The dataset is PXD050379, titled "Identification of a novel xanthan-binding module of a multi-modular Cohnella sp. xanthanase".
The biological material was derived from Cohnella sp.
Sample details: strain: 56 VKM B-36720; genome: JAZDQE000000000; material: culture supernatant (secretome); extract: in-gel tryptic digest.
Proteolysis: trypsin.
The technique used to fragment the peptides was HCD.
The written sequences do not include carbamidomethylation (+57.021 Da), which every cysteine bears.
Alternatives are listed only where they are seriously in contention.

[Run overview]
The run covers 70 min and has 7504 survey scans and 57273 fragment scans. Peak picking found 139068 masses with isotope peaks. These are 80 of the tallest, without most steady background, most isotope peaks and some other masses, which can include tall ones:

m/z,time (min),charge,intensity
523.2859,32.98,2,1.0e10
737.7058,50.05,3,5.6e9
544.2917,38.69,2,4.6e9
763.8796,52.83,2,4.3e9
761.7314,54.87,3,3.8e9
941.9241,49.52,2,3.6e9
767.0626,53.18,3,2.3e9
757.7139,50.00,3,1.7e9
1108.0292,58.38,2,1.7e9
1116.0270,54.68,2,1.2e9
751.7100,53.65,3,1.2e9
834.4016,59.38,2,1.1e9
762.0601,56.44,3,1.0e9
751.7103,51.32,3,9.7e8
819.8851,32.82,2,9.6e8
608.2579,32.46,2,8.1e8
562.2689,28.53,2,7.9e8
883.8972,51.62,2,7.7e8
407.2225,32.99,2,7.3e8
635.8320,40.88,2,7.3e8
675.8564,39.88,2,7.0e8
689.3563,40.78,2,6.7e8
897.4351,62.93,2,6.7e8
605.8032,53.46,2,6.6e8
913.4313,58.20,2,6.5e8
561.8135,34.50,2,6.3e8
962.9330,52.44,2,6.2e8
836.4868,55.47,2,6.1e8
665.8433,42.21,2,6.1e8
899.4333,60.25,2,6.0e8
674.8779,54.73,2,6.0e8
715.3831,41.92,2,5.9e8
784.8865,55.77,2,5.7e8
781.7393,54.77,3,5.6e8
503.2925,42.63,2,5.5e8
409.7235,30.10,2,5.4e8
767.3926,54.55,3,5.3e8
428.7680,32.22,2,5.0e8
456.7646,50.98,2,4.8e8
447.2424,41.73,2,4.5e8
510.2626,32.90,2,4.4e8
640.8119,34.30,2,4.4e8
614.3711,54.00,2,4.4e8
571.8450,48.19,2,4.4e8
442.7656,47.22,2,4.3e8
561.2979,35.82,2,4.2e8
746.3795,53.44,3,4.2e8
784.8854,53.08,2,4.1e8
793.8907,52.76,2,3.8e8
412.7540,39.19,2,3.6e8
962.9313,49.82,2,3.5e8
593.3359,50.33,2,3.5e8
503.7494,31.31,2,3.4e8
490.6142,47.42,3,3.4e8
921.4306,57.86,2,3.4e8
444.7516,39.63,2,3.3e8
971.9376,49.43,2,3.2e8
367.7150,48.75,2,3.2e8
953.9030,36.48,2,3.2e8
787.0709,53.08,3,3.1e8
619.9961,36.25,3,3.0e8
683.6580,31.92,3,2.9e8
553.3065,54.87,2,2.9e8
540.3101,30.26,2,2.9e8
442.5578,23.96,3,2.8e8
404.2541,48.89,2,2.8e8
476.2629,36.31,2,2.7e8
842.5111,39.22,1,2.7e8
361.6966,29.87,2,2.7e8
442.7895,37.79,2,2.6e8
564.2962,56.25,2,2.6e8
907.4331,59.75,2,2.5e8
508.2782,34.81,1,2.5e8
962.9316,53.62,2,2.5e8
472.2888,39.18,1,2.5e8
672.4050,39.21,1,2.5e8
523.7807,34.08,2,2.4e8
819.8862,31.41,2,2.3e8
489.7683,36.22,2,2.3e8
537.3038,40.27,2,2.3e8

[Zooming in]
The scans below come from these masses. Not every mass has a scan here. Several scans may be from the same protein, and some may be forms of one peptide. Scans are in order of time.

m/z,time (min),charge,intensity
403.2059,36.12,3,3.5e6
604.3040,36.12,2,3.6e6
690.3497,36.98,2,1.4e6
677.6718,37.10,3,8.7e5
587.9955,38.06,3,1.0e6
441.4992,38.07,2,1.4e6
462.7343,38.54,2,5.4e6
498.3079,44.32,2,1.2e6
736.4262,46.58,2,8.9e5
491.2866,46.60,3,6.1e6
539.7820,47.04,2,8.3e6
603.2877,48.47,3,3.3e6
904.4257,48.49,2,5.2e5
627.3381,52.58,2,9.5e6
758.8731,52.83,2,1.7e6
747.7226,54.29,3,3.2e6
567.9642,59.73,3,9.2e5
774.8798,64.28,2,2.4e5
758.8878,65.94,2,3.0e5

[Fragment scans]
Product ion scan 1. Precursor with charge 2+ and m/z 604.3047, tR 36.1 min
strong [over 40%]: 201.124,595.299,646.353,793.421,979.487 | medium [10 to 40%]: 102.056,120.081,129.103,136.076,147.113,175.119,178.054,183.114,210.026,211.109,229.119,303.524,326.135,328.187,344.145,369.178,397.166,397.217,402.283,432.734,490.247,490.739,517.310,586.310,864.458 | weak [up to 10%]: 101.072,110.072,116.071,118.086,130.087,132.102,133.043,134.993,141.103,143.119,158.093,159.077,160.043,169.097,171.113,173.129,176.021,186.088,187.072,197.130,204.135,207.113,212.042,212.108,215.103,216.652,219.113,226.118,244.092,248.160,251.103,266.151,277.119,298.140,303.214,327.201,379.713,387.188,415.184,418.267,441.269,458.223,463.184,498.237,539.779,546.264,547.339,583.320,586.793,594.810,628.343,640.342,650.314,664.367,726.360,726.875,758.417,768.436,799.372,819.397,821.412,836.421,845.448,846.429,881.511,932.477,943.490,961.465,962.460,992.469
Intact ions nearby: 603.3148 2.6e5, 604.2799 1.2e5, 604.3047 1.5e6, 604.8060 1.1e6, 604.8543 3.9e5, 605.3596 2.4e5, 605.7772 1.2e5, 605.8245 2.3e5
Marked peaks:
mz,ion
102.06,a1
120.08,imm(F)
158.09,y1-NH3
159.08,internal DA-CO
175.12,y1
187.07,internal DA
201.12,a2
211.11,b2-H2O
215.10,internal VD
219.11,internal AF
229.12,b2
277.12,internal FE
303.21,y2
326.14,b3-H2O
344.15,b3
387.19,a4
397.22,y6++
402.28,y3
415.18,b4
432.73,y7++
463.18,internal DAFE
490.25,y8++
517.31,y4
539.78,y9++
595.30,precursor-H2O++
628.34,y5-H2O
646.35,y5
793.42,y6
864.46,y7
962.46,y8-NH3
979.49,y8
Assignment: EVDAFEDVKR
Probability: 99%

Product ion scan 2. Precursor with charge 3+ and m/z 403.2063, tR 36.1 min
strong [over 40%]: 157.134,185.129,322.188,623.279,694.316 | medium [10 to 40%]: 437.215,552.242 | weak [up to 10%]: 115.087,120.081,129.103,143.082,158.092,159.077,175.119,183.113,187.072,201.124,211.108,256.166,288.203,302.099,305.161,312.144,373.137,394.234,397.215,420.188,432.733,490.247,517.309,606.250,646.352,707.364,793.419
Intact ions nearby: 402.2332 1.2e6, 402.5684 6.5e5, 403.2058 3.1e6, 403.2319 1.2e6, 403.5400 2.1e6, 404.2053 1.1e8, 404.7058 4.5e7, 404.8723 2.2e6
The same neutral mass as scan 1, in a different charge state and at about the same time. Recurring here: scan 1's y1, y4, y5, y6, y6++, y7++ and y8++.
Marked peaks:
mz,ion
120.08,imm(F)
158.09,y1-NH3
175.12,y1
201.12,a2
211.11,b2-H2O
397.22,y6++
432.73,y7++
490.25,y8++
517.31,y4
646.35,y5
793.42,y6
Assignment: EVDAFEDVKR
Probability: 90%

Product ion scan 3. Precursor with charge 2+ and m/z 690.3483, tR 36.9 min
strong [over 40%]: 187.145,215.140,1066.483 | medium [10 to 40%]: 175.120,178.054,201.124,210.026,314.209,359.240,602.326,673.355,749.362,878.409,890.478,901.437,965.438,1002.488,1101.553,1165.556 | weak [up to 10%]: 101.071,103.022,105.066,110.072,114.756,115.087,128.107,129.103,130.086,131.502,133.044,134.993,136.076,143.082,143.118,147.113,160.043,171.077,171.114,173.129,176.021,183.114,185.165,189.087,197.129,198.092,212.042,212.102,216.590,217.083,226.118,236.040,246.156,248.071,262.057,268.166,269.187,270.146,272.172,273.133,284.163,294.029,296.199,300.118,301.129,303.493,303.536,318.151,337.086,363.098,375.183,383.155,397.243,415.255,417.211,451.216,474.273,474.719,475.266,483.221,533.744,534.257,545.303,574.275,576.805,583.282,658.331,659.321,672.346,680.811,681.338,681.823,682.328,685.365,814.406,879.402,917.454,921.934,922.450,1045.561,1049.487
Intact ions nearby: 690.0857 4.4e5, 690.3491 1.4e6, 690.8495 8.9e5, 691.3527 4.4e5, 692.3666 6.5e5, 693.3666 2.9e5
Marked peaks:
mz,ion
171.08,internal TS-H2O
173.13,internal VT-CO
175.12,y1
183.11,internal VT-H2O
187.15,a2
189.09,internal TS
197.13,b2-H2O
201.12,internal VT
215.14,b2
217.08,internal SE
246.16,y2
296.20,b3-H2O
314.21,b3
359.24,y3
375.18,y7++
397.24,b4-H2O
415.26,b4
474.27,y4
483.22,y9++
533.74,y10++
545.30,y5
574.28,y11-H2O++
583.28,y11++
602.33,y6
681.34,precursor-H2O++
681.82,precursor-NH3++
682.33,precursor-NH3++ iso1
685.37,y7-CH4SO
749.36,y7
814.41,y8-CH4SO
878.41,y8
901.44,y9-CH4SO
965.44,y9
1002.49,y10-CH4SO
1066.48,y10
1101.55,y11-CH4SO
1165.56,y11
Assignment: TIVTSEM[+15.9949]GADIAR
Probability: 99%

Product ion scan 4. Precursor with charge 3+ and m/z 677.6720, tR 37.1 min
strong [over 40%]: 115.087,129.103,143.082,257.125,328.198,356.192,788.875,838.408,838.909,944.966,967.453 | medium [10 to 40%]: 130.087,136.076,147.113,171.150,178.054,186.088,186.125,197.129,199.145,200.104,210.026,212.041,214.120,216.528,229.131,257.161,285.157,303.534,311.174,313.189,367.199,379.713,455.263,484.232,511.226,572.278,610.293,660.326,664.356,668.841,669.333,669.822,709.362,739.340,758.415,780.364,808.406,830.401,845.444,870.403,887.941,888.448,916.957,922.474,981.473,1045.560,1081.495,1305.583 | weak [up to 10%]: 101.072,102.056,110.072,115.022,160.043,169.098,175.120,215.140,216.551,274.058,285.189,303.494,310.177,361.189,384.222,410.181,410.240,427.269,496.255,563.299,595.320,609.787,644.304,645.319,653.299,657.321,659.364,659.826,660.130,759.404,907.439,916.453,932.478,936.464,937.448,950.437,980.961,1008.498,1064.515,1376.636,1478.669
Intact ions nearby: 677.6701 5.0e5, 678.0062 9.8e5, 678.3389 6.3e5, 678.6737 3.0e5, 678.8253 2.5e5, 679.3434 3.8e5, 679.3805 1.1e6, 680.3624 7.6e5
Marked peaks:
mz,ion
102.06,imm(E)
110.07,imm(H)
115.09,a2
129.10,y1-H2O
130.09,y1-NH3
136.08,imm(Y)
143.08,b2
147.11,y1
171.15,internal VV-CO
186.09,internal AGG
199.15,internal VV
200.10,b3
214.12,internal GGV
229.13,a4
257.13,b4
285.16,internal AGGV
310.18,y2
313.19,internal GGVV
328.20,a5
356.19,b5
367.20,y3
410.18,internal ASHN
427.27,a6
455.26,b6
484.23,y8++
609.79,y10++
644.30,y5
653.30,y11++
739.34,y13++
780.36,y14-NH3++
788.88,y14++
838.41,y15++
838.91,y15++ iso1
870.40,y7
887.94,y16++
888.45,y16++ iso1
916.45,y17++
916.96,y17++ iso1
944.97,y18++
950.44,y8-NH3
967.45,y8
1081.50,y9
1305.58,y11
1376.64,y12
Assignment: AAGGVVVTASHNPPEYNGYK
Probability: 99%

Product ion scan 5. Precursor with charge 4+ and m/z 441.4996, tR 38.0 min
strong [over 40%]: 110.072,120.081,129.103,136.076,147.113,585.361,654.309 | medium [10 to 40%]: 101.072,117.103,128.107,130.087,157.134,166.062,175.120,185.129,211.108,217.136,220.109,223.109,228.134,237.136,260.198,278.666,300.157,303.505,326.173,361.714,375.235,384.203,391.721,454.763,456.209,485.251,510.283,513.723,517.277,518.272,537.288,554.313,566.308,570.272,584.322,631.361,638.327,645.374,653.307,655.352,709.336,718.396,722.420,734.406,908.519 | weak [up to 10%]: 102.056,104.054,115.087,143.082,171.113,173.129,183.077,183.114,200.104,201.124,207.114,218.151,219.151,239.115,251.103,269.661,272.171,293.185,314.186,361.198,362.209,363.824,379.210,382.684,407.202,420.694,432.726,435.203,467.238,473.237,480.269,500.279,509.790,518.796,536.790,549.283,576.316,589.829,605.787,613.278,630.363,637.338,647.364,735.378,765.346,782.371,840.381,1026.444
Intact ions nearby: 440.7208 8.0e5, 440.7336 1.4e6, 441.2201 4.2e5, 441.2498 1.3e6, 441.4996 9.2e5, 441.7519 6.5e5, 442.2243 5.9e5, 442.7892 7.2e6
Marked peaks:
mz,ion
101.07,imm(Q)
102.06,imm(E)
110.07,imm(H)
120.08,imm(F)
129.10,y1-H2O
130.09,y1-NH3
147.11,y1
219.15,a2
260.20,y2
293.19,y5++
326.17,internal PEV
361.71,y6++
384.20,b3
454.76,y8++
467.24,b4-H2O
485.25,b4
509.79,y9-H2O++
510.28,y9-NH3++
518.80,y9++
554.31,y10++
566.31,b5-H2O
584.32,b5
585.36,y5
589.83,y11++
630.36,y12-H2O++
637.34,b6-H2O
655.35,b6
722.42,y6
908.52,y8
Assignment: FVHTVAAQSVHPEVLK via the M+1 peak
Probability: 99%

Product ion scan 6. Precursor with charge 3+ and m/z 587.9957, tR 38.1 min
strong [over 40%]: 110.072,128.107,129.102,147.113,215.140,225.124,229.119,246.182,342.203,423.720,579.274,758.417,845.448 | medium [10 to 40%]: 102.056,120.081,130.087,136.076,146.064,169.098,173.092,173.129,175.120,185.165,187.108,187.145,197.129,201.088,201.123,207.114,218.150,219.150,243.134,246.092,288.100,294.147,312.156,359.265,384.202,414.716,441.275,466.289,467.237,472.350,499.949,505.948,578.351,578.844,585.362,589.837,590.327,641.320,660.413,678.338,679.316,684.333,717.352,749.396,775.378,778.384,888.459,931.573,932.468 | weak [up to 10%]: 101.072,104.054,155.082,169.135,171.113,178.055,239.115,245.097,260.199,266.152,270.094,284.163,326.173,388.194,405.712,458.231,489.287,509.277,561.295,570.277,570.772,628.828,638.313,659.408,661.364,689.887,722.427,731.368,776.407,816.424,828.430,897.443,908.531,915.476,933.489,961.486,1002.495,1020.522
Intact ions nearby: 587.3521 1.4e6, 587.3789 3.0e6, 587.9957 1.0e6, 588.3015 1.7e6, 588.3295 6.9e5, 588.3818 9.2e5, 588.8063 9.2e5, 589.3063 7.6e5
Marked peaks:
mz,ion
101.07,imm(Q)
102.06,imm(E)
110.07,imm(H)
120.08,imm(F)
129.10,y1-H2O
130.09,y1-NH3
147.11,y1
219.15,a2
260.20,y2
326.17,internal PEV
342.20,internal EVL
359.27,y3
384.20,b3
467.24,b4-H2O
505.95,y14+++
585.36,y5
589.84,y11++
628.83,b12-H2O++
689.89,y13++
722.43,y6
758.42,y14++
908.53,y8
Assignment: FVHTVAAQSVHPEVLK
Probability: 99%

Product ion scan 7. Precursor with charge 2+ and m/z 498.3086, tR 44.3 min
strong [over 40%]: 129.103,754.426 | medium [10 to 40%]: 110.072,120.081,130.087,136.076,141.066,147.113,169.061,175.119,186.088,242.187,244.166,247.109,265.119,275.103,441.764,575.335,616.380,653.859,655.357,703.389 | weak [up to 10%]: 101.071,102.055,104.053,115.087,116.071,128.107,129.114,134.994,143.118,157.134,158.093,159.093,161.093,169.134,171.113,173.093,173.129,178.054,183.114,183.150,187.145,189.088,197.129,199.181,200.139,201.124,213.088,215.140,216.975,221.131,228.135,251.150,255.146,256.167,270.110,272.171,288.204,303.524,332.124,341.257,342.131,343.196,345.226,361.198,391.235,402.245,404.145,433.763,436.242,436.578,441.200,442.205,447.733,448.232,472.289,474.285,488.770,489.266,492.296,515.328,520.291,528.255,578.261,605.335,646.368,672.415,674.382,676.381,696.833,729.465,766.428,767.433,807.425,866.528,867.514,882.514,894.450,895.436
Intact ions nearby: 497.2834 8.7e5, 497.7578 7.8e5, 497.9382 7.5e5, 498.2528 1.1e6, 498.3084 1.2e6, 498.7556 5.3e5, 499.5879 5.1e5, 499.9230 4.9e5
Marked peaks:
mz,ion
120.08,imm(F)
129.11,imm(R)
136.08,imm(Y)
158.09,y1-NH3
175.12,y1
242.19,b2
341.26,b3
345.23,y3
391.24,internal KVY
402.25,b7-H2O++
441.76,y7++
474.29,y4-H2O
492.30,y4
655.36,y5
754.43,y6
882.51,y7
Assignment: IKVYFAVR
Probability: 99%

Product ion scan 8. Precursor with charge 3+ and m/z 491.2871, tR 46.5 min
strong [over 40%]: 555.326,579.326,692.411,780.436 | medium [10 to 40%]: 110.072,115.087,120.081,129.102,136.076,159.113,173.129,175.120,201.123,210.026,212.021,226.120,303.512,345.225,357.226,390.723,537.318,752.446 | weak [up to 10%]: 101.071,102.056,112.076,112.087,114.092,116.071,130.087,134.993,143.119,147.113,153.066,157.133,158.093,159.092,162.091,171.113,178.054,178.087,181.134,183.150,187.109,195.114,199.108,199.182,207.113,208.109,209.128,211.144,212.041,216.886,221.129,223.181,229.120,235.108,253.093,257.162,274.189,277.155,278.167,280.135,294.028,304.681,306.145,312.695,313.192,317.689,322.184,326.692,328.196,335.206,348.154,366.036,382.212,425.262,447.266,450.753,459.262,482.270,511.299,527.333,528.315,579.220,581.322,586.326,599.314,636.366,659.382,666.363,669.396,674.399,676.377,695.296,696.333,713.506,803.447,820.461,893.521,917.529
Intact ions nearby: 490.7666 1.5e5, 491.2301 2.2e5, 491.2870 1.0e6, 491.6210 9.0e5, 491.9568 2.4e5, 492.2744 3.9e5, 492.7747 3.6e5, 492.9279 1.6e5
Marked peaks:
mz,ion
101.07,imm(Q)
112.09,imm(R-NH3)
120.08,imm(F)
143.12,internal AV-CO
158.09,y1-NH3
171.11,internal AV
173.13,a2
175.12,y1
199.11,internal PT
201.12,b2
207.11,internal SF-CO
226.12,internal PQ
235.11,internal SF
257.16,y2-NH3
274.19,y2
278.17,b5++
306.15,internal SFA
317.69,b6-H2O++
326.69,b6++
328.20,y3-NH3
345.23,y3
357.23,b3
382.21,b7-NH3++
390.72,b7++
447.27,b8++
450.75,y8-NH3++
459.26,y8++
482.27,b9-NH3++
527.33,a5
537.32,b5-H2O
555.33,b5
579.33,y5
636.37,y11++
674.40,y6-H2O
692.41,y6
752.45,a7
780.44,b7
803.45,y7-NH3
820.46,y7
893.52,b8
917.53,y8
Assignment: SLRPTPQLSFAVR
Probability: 99%

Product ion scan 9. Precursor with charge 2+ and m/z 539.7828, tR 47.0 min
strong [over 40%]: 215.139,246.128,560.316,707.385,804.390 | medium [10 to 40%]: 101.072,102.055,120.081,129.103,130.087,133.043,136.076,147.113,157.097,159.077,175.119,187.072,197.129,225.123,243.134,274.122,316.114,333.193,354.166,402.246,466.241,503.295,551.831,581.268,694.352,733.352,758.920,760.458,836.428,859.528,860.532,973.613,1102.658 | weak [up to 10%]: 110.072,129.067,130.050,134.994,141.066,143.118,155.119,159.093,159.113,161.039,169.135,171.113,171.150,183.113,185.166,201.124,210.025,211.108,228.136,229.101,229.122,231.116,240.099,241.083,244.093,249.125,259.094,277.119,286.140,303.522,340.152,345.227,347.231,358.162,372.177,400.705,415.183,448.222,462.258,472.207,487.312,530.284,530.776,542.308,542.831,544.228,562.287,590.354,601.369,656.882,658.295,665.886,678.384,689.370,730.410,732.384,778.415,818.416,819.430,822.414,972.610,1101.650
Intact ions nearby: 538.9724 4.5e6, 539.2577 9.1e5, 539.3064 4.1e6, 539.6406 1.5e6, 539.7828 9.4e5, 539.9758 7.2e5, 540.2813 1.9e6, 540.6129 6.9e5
Marked peaks:
mz,ion
102.06,a1
120.08,imm(F)
175.12,y1
215.14,a2
225.12,b2-H2O
228.14,internal GGL
243.13,b2
345.23,y3
354.17,b3-H2O
372.18,b3
402.25,y4
503.30,y5
530.78,precursor-H2O++
542.31,y6-H2O
560.32,y6
689.37,y7-H2O
707.39,y7
818.42,y8-H2O
836.43,y8
Assignment: ELEFGTGGLR
Probability: 99%

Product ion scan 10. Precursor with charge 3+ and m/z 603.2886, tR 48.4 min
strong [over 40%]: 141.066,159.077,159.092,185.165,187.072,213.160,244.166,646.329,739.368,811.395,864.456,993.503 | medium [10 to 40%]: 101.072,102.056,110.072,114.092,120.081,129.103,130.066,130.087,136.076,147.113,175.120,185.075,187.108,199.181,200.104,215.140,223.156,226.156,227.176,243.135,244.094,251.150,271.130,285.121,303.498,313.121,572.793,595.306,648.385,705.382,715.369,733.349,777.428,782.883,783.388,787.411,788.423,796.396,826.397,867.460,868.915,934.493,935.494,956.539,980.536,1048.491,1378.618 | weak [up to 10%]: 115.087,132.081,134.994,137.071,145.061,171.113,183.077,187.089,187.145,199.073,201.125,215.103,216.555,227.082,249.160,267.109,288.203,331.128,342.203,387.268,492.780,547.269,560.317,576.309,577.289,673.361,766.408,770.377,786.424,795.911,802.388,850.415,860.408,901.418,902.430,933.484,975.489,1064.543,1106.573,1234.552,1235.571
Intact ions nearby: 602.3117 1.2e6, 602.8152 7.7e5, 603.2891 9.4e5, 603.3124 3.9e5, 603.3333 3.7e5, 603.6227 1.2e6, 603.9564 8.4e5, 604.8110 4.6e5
Marked peaks:
mz,ion
102.06,imm(E)
120.08,imm(F)
129.10,y1-H2O
130.09,y1-NH3
147.11,y1
159.08,a2
159.09,imm(W)
187.07,b2
187.11,y3++
226.16,y2-H2O
244.09,b3
244.17,y2
331.13,b4
492.78,y9++
572.79,y10++
577.29,internal FCLR
646.33,y11++
715.37,y7
739.37,y12++
782.88,y13++
783.39,y13++ iso1
802.39,y14-H2O++
811.40,y14++
868.92,y15++
Assignment: ADGSWFCLRPSGTEPK
Probability: 99%

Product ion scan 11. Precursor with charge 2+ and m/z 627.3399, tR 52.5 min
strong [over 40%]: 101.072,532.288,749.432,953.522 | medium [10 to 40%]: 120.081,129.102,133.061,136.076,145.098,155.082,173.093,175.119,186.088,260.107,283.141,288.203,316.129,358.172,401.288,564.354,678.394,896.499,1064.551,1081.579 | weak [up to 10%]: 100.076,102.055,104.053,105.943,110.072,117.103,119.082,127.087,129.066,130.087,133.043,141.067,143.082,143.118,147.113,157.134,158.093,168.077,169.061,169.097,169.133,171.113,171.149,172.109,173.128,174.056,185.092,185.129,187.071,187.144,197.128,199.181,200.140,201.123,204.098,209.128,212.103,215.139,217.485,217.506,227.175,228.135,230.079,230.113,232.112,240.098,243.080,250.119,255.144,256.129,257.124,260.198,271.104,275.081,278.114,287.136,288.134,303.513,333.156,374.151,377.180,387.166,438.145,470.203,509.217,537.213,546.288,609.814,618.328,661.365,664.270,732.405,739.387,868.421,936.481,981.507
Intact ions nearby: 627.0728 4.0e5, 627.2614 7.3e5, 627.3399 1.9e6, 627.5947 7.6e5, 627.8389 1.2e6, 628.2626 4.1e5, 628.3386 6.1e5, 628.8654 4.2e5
Marked peaks:
mz,ion
101.07,imm(Q)
120.08,imm(F)
136.08,imm(Y)
145.10,a2
155.08,b2-H2O
158.09,y1-NH3
173.09,b2
175.12,y1
186.09,internal QG
199.18,internal LL-CO
212.10,internal TQ-H2O
227.18,internal LL
230.11,internal TQ
250.12,internal NY-CO
278.11,internal NY
283.14,b3-H2O
287.14,internal TQG
288.20,y2
333.16,internal QGF
358.17,b4
401.29,y3
564.35,y4
618.33,precursor-H2O++
661.37,y5-NH3
678.39,y5
732.41,y6-NH3
749.43,y6
896.50,y7
953.52,y8
1064.55,y9-NH3
1081.58,y9
Assignment: ATQGFANYLLR
Probability: 99%

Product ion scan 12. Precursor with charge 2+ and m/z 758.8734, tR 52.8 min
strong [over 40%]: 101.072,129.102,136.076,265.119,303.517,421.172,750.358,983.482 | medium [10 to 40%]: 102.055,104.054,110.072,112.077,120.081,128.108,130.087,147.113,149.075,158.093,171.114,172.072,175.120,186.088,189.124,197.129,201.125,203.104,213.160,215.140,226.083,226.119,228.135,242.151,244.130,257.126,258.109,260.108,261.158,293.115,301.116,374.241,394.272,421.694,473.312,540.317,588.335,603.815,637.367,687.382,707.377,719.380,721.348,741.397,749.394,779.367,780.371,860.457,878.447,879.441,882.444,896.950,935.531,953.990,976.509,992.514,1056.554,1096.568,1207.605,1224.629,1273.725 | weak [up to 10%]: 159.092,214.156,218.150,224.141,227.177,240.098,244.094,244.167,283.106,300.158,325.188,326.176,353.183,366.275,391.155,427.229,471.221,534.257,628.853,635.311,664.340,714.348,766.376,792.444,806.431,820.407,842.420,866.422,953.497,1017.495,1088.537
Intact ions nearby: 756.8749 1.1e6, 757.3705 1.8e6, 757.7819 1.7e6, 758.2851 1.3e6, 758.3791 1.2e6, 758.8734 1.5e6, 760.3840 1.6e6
Marked peaks:
mz,ion
101.07,imm(Q)
102.06,imm(E)
104.05,imm(M)
129.10,y1-H2O
130.09,y1-NH3
136.08,imm(Y)
147.11,y1
244.13,y2-NH3
261.16,y2
265.12,a2
293.12,b2
374.24,y3
421.17,b3
473.31,y4
534.26,b4
588.34,y5
603.82,y10-H2O++
635.31,b5
719.38,y6
750.36,precursor-NH3++
780.37,b6-H2O
882.44,y7
983.48,y8
1096.57,y9
1207.61,y10-NH3
1224.63,y10
Assignment: YEQLTYMDVLNK
Probability: 99%

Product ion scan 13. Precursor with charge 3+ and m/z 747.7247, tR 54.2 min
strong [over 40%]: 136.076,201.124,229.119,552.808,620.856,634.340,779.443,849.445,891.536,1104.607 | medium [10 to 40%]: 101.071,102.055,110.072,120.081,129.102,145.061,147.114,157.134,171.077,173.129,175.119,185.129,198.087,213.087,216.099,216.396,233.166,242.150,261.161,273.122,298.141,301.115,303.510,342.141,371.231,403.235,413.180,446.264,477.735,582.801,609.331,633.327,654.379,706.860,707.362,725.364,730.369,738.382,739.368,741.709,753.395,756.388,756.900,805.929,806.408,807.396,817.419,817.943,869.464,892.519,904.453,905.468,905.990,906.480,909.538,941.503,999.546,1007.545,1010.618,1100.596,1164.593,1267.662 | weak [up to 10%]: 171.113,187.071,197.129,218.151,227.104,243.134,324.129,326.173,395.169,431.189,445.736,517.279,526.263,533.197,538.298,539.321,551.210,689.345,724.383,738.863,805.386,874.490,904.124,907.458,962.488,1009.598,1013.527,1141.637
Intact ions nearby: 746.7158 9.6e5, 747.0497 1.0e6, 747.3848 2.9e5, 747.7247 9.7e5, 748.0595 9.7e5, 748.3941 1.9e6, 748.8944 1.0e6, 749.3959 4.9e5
Marked peaks:
mz,ion
110.07,imm(H)
136.08,imm(Y)
145.06,b2
175.12,y1
198.09,b3-H2O
216.10,b3
243.13,y4-NH3++
273.12,b4
342.14,b5-H2O
371.23,internal ALSV
413.18,b6-H2O
431.19,b6
526.26,b7-H2O
706.86,y13++
707.36,y13++ iso1
730.37,b9
741.71,precursor-H2O+++
756.39,y14++
805.93,y15++
849.45,y16++
905.99,y17++
941.50,y18++
1013.53,y20++
Assignment: SGAGSALSVVYTPLHGAGNMPVR
Probability: 90%

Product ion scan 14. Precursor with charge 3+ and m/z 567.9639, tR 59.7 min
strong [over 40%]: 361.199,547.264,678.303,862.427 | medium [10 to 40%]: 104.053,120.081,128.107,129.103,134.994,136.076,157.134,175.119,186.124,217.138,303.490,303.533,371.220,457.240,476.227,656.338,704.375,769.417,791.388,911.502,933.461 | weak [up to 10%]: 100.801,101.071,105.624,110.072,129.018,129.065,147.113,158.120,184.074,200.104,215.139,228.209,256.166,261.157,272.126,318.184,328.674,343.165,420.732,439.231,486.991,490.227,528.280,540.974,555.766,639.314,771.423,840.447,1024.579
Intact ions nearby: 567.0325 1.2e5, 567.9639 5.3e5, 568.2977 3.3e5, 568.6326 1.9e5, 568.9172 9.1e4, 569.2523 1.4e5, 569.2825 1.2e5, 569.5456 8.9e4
Marked peaks:
mz,ion
101.07,imm(Q)
104.05,imm(M)
175.12,y1
186.12,b2
200.10,internal AQ
256.17,internal IAA
272.13,internal DGV
328.67,b7++
343.17,internal DGVA
361.20,y2
420.73,b9++
439.23,b5-H2O
457.24,b5
476.23,y3
528.28,b6
547.26,y4
639.31,b7-NH3
656.34,b7
678.30,y5
769.42,b8
791.39,y6
862.43,y7
911.50,b10
933.46,y8
1024.58,b11
Assignment: GKDGVAQIAAIMADWR
Probability: 99%

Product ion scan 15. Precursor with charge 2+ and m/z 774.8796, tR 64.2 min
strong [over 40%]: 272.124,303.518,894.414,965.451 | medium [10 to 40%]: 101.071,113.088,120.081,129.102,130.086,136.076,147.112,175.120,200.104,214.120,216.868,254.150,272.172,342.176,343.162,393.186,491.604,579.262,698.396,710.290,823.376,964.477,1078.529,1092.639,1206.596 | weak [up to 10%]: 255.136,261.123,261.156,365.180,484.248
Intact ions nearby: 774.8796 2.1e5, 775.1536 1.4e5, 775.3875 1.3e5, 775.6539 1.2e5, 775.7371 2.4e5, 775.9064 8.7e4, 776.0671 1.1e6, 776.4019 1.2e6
Marked peaks:
mz,ion
101.07,imm(Q)
175.12,y1
200.10,internal AQ
272.12,b3
343.16,b4
393.19,y2
579.26,y4
710.29,y5
823.38,y6
894.41,y7
965.45,y8
1078.53,y9
1206.60,y10
Assignment: DGVAQIAAIMADW[+31.9898]R
Probability: 90%

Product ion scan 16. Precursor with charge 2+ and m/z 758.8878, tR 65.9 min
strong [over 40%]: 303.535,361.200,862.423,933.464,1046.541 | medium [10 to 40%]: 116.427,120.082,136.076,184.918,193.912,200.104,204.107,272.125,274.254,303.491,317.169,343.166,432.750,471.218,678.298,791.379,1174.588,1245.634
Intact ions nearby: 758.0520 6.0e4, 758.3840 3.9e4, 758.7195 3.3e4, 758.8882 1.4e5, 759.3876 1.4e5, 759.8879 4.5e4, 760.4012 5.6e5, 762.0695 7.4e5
Against scan 15, the neutral mass is about 31.98 Da lighter. The peaks in common include that scan's b3 and b4. Moved by the same mass: scan 15's y2 to 361.20, y5 to 678.30, y6 to 791.38, y7 to 862.42, y8 to 933.46.
Marked peaks:
mz,ion
200.10,internal AQ
272.13,b3
343.17,b4
361.20,y2
471.22,b5
678.30,y5
791.38,y6
862.42,y7
933.46,y8
1046.54,y9
1174.59,y10
1245.63,y11
Assignment: DGVAQIAAIMADWR
Probability: 99%

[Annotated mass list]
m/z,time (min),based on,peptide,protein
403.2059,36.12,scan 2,EVDAFEDVKR,Phosphoglucomutase (A0ABT6TUQ0)
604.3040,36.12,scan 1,EVDAFEDVKR,Phosphoglucomutase (A0ABT6TUQ0)
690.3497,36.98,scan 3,TIVTSEM[+15.9949]GADIAR,Phosphoglucomutase (A0ABT6TUQ0)
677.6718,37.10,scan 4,AAGGVVVTASHNPPEYNGYK,Phosphoglucomutase (A0ABT6TUQ0)
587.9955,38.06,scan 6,FVHTVAAQSVHPEVLK,Phosphoglucomutase (A0ABT6TUQ0)
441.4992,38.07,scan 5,FVHTVAAQSVHPEVLK via the M+1 peak,Phosphoglucomutase (A0ABT6TUQ0)
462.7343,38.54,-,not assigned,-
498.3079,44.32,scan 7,IKVYFAVR,Phosphoglucomutase (A0ABT6TUQ0)
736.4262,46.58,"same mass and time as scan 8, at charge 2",SLRPTPQLSFAVR,a variant or close relative of Phosphoglucomutase (A0ABT6TUQ0)
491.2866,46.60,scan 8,SLRPTPQLSFAVR,a variant or close relative of Phosphoglucomutase (A0ABT6TUQ0)
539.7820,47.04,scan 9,ELEFGTGGLR,Phosphoglucomutase (A0ABT6TUQ0)
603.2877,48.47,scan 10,ADGSWFCLRPSGTEPK,Phosphoglucomutase (A0ABT6TUQ0)
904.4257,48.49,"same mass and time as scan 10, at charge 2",ADGSWFCLRPSGTEPK,Phosphoglucomutase (A0ABT6TUQ0)
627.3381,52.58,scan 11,ATQGFANYLLR,Phosphoglucomutase (A0ABT6TUQ0)
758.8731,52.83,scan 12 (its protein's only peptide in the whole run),YEQLTYMDVLNK,pyrH (rests on one peptide)
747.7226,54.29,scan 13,SGAGSALSVVYTPLHGAGNMPVR,Phosphoglucomutase (A0ABT6TUQ0)
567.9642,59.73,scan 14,GKDGVAQIAAIMADWR,Phosphoglucomutase (A0ABT6TUQ0)
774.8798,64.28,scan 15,DGVAQIAAIMADW[+31.9898]R,Phosphoglucomutase (A0ABT6TUQ0)
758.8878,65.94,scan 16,DGVAQIAAIMADWR,Phosphoglucomutase (A0ABT6TUQ0)

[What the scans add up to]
- Scans 1, 2, 3, 4, 5, 6, 7, 8, 9, 10, 11, 13, 14, 15 and 16: 12 peptides of Phosphoglucomutase (KB449_35455, A0ABT6TUQ0, Cohnella hashimotonis) or of its close relatives.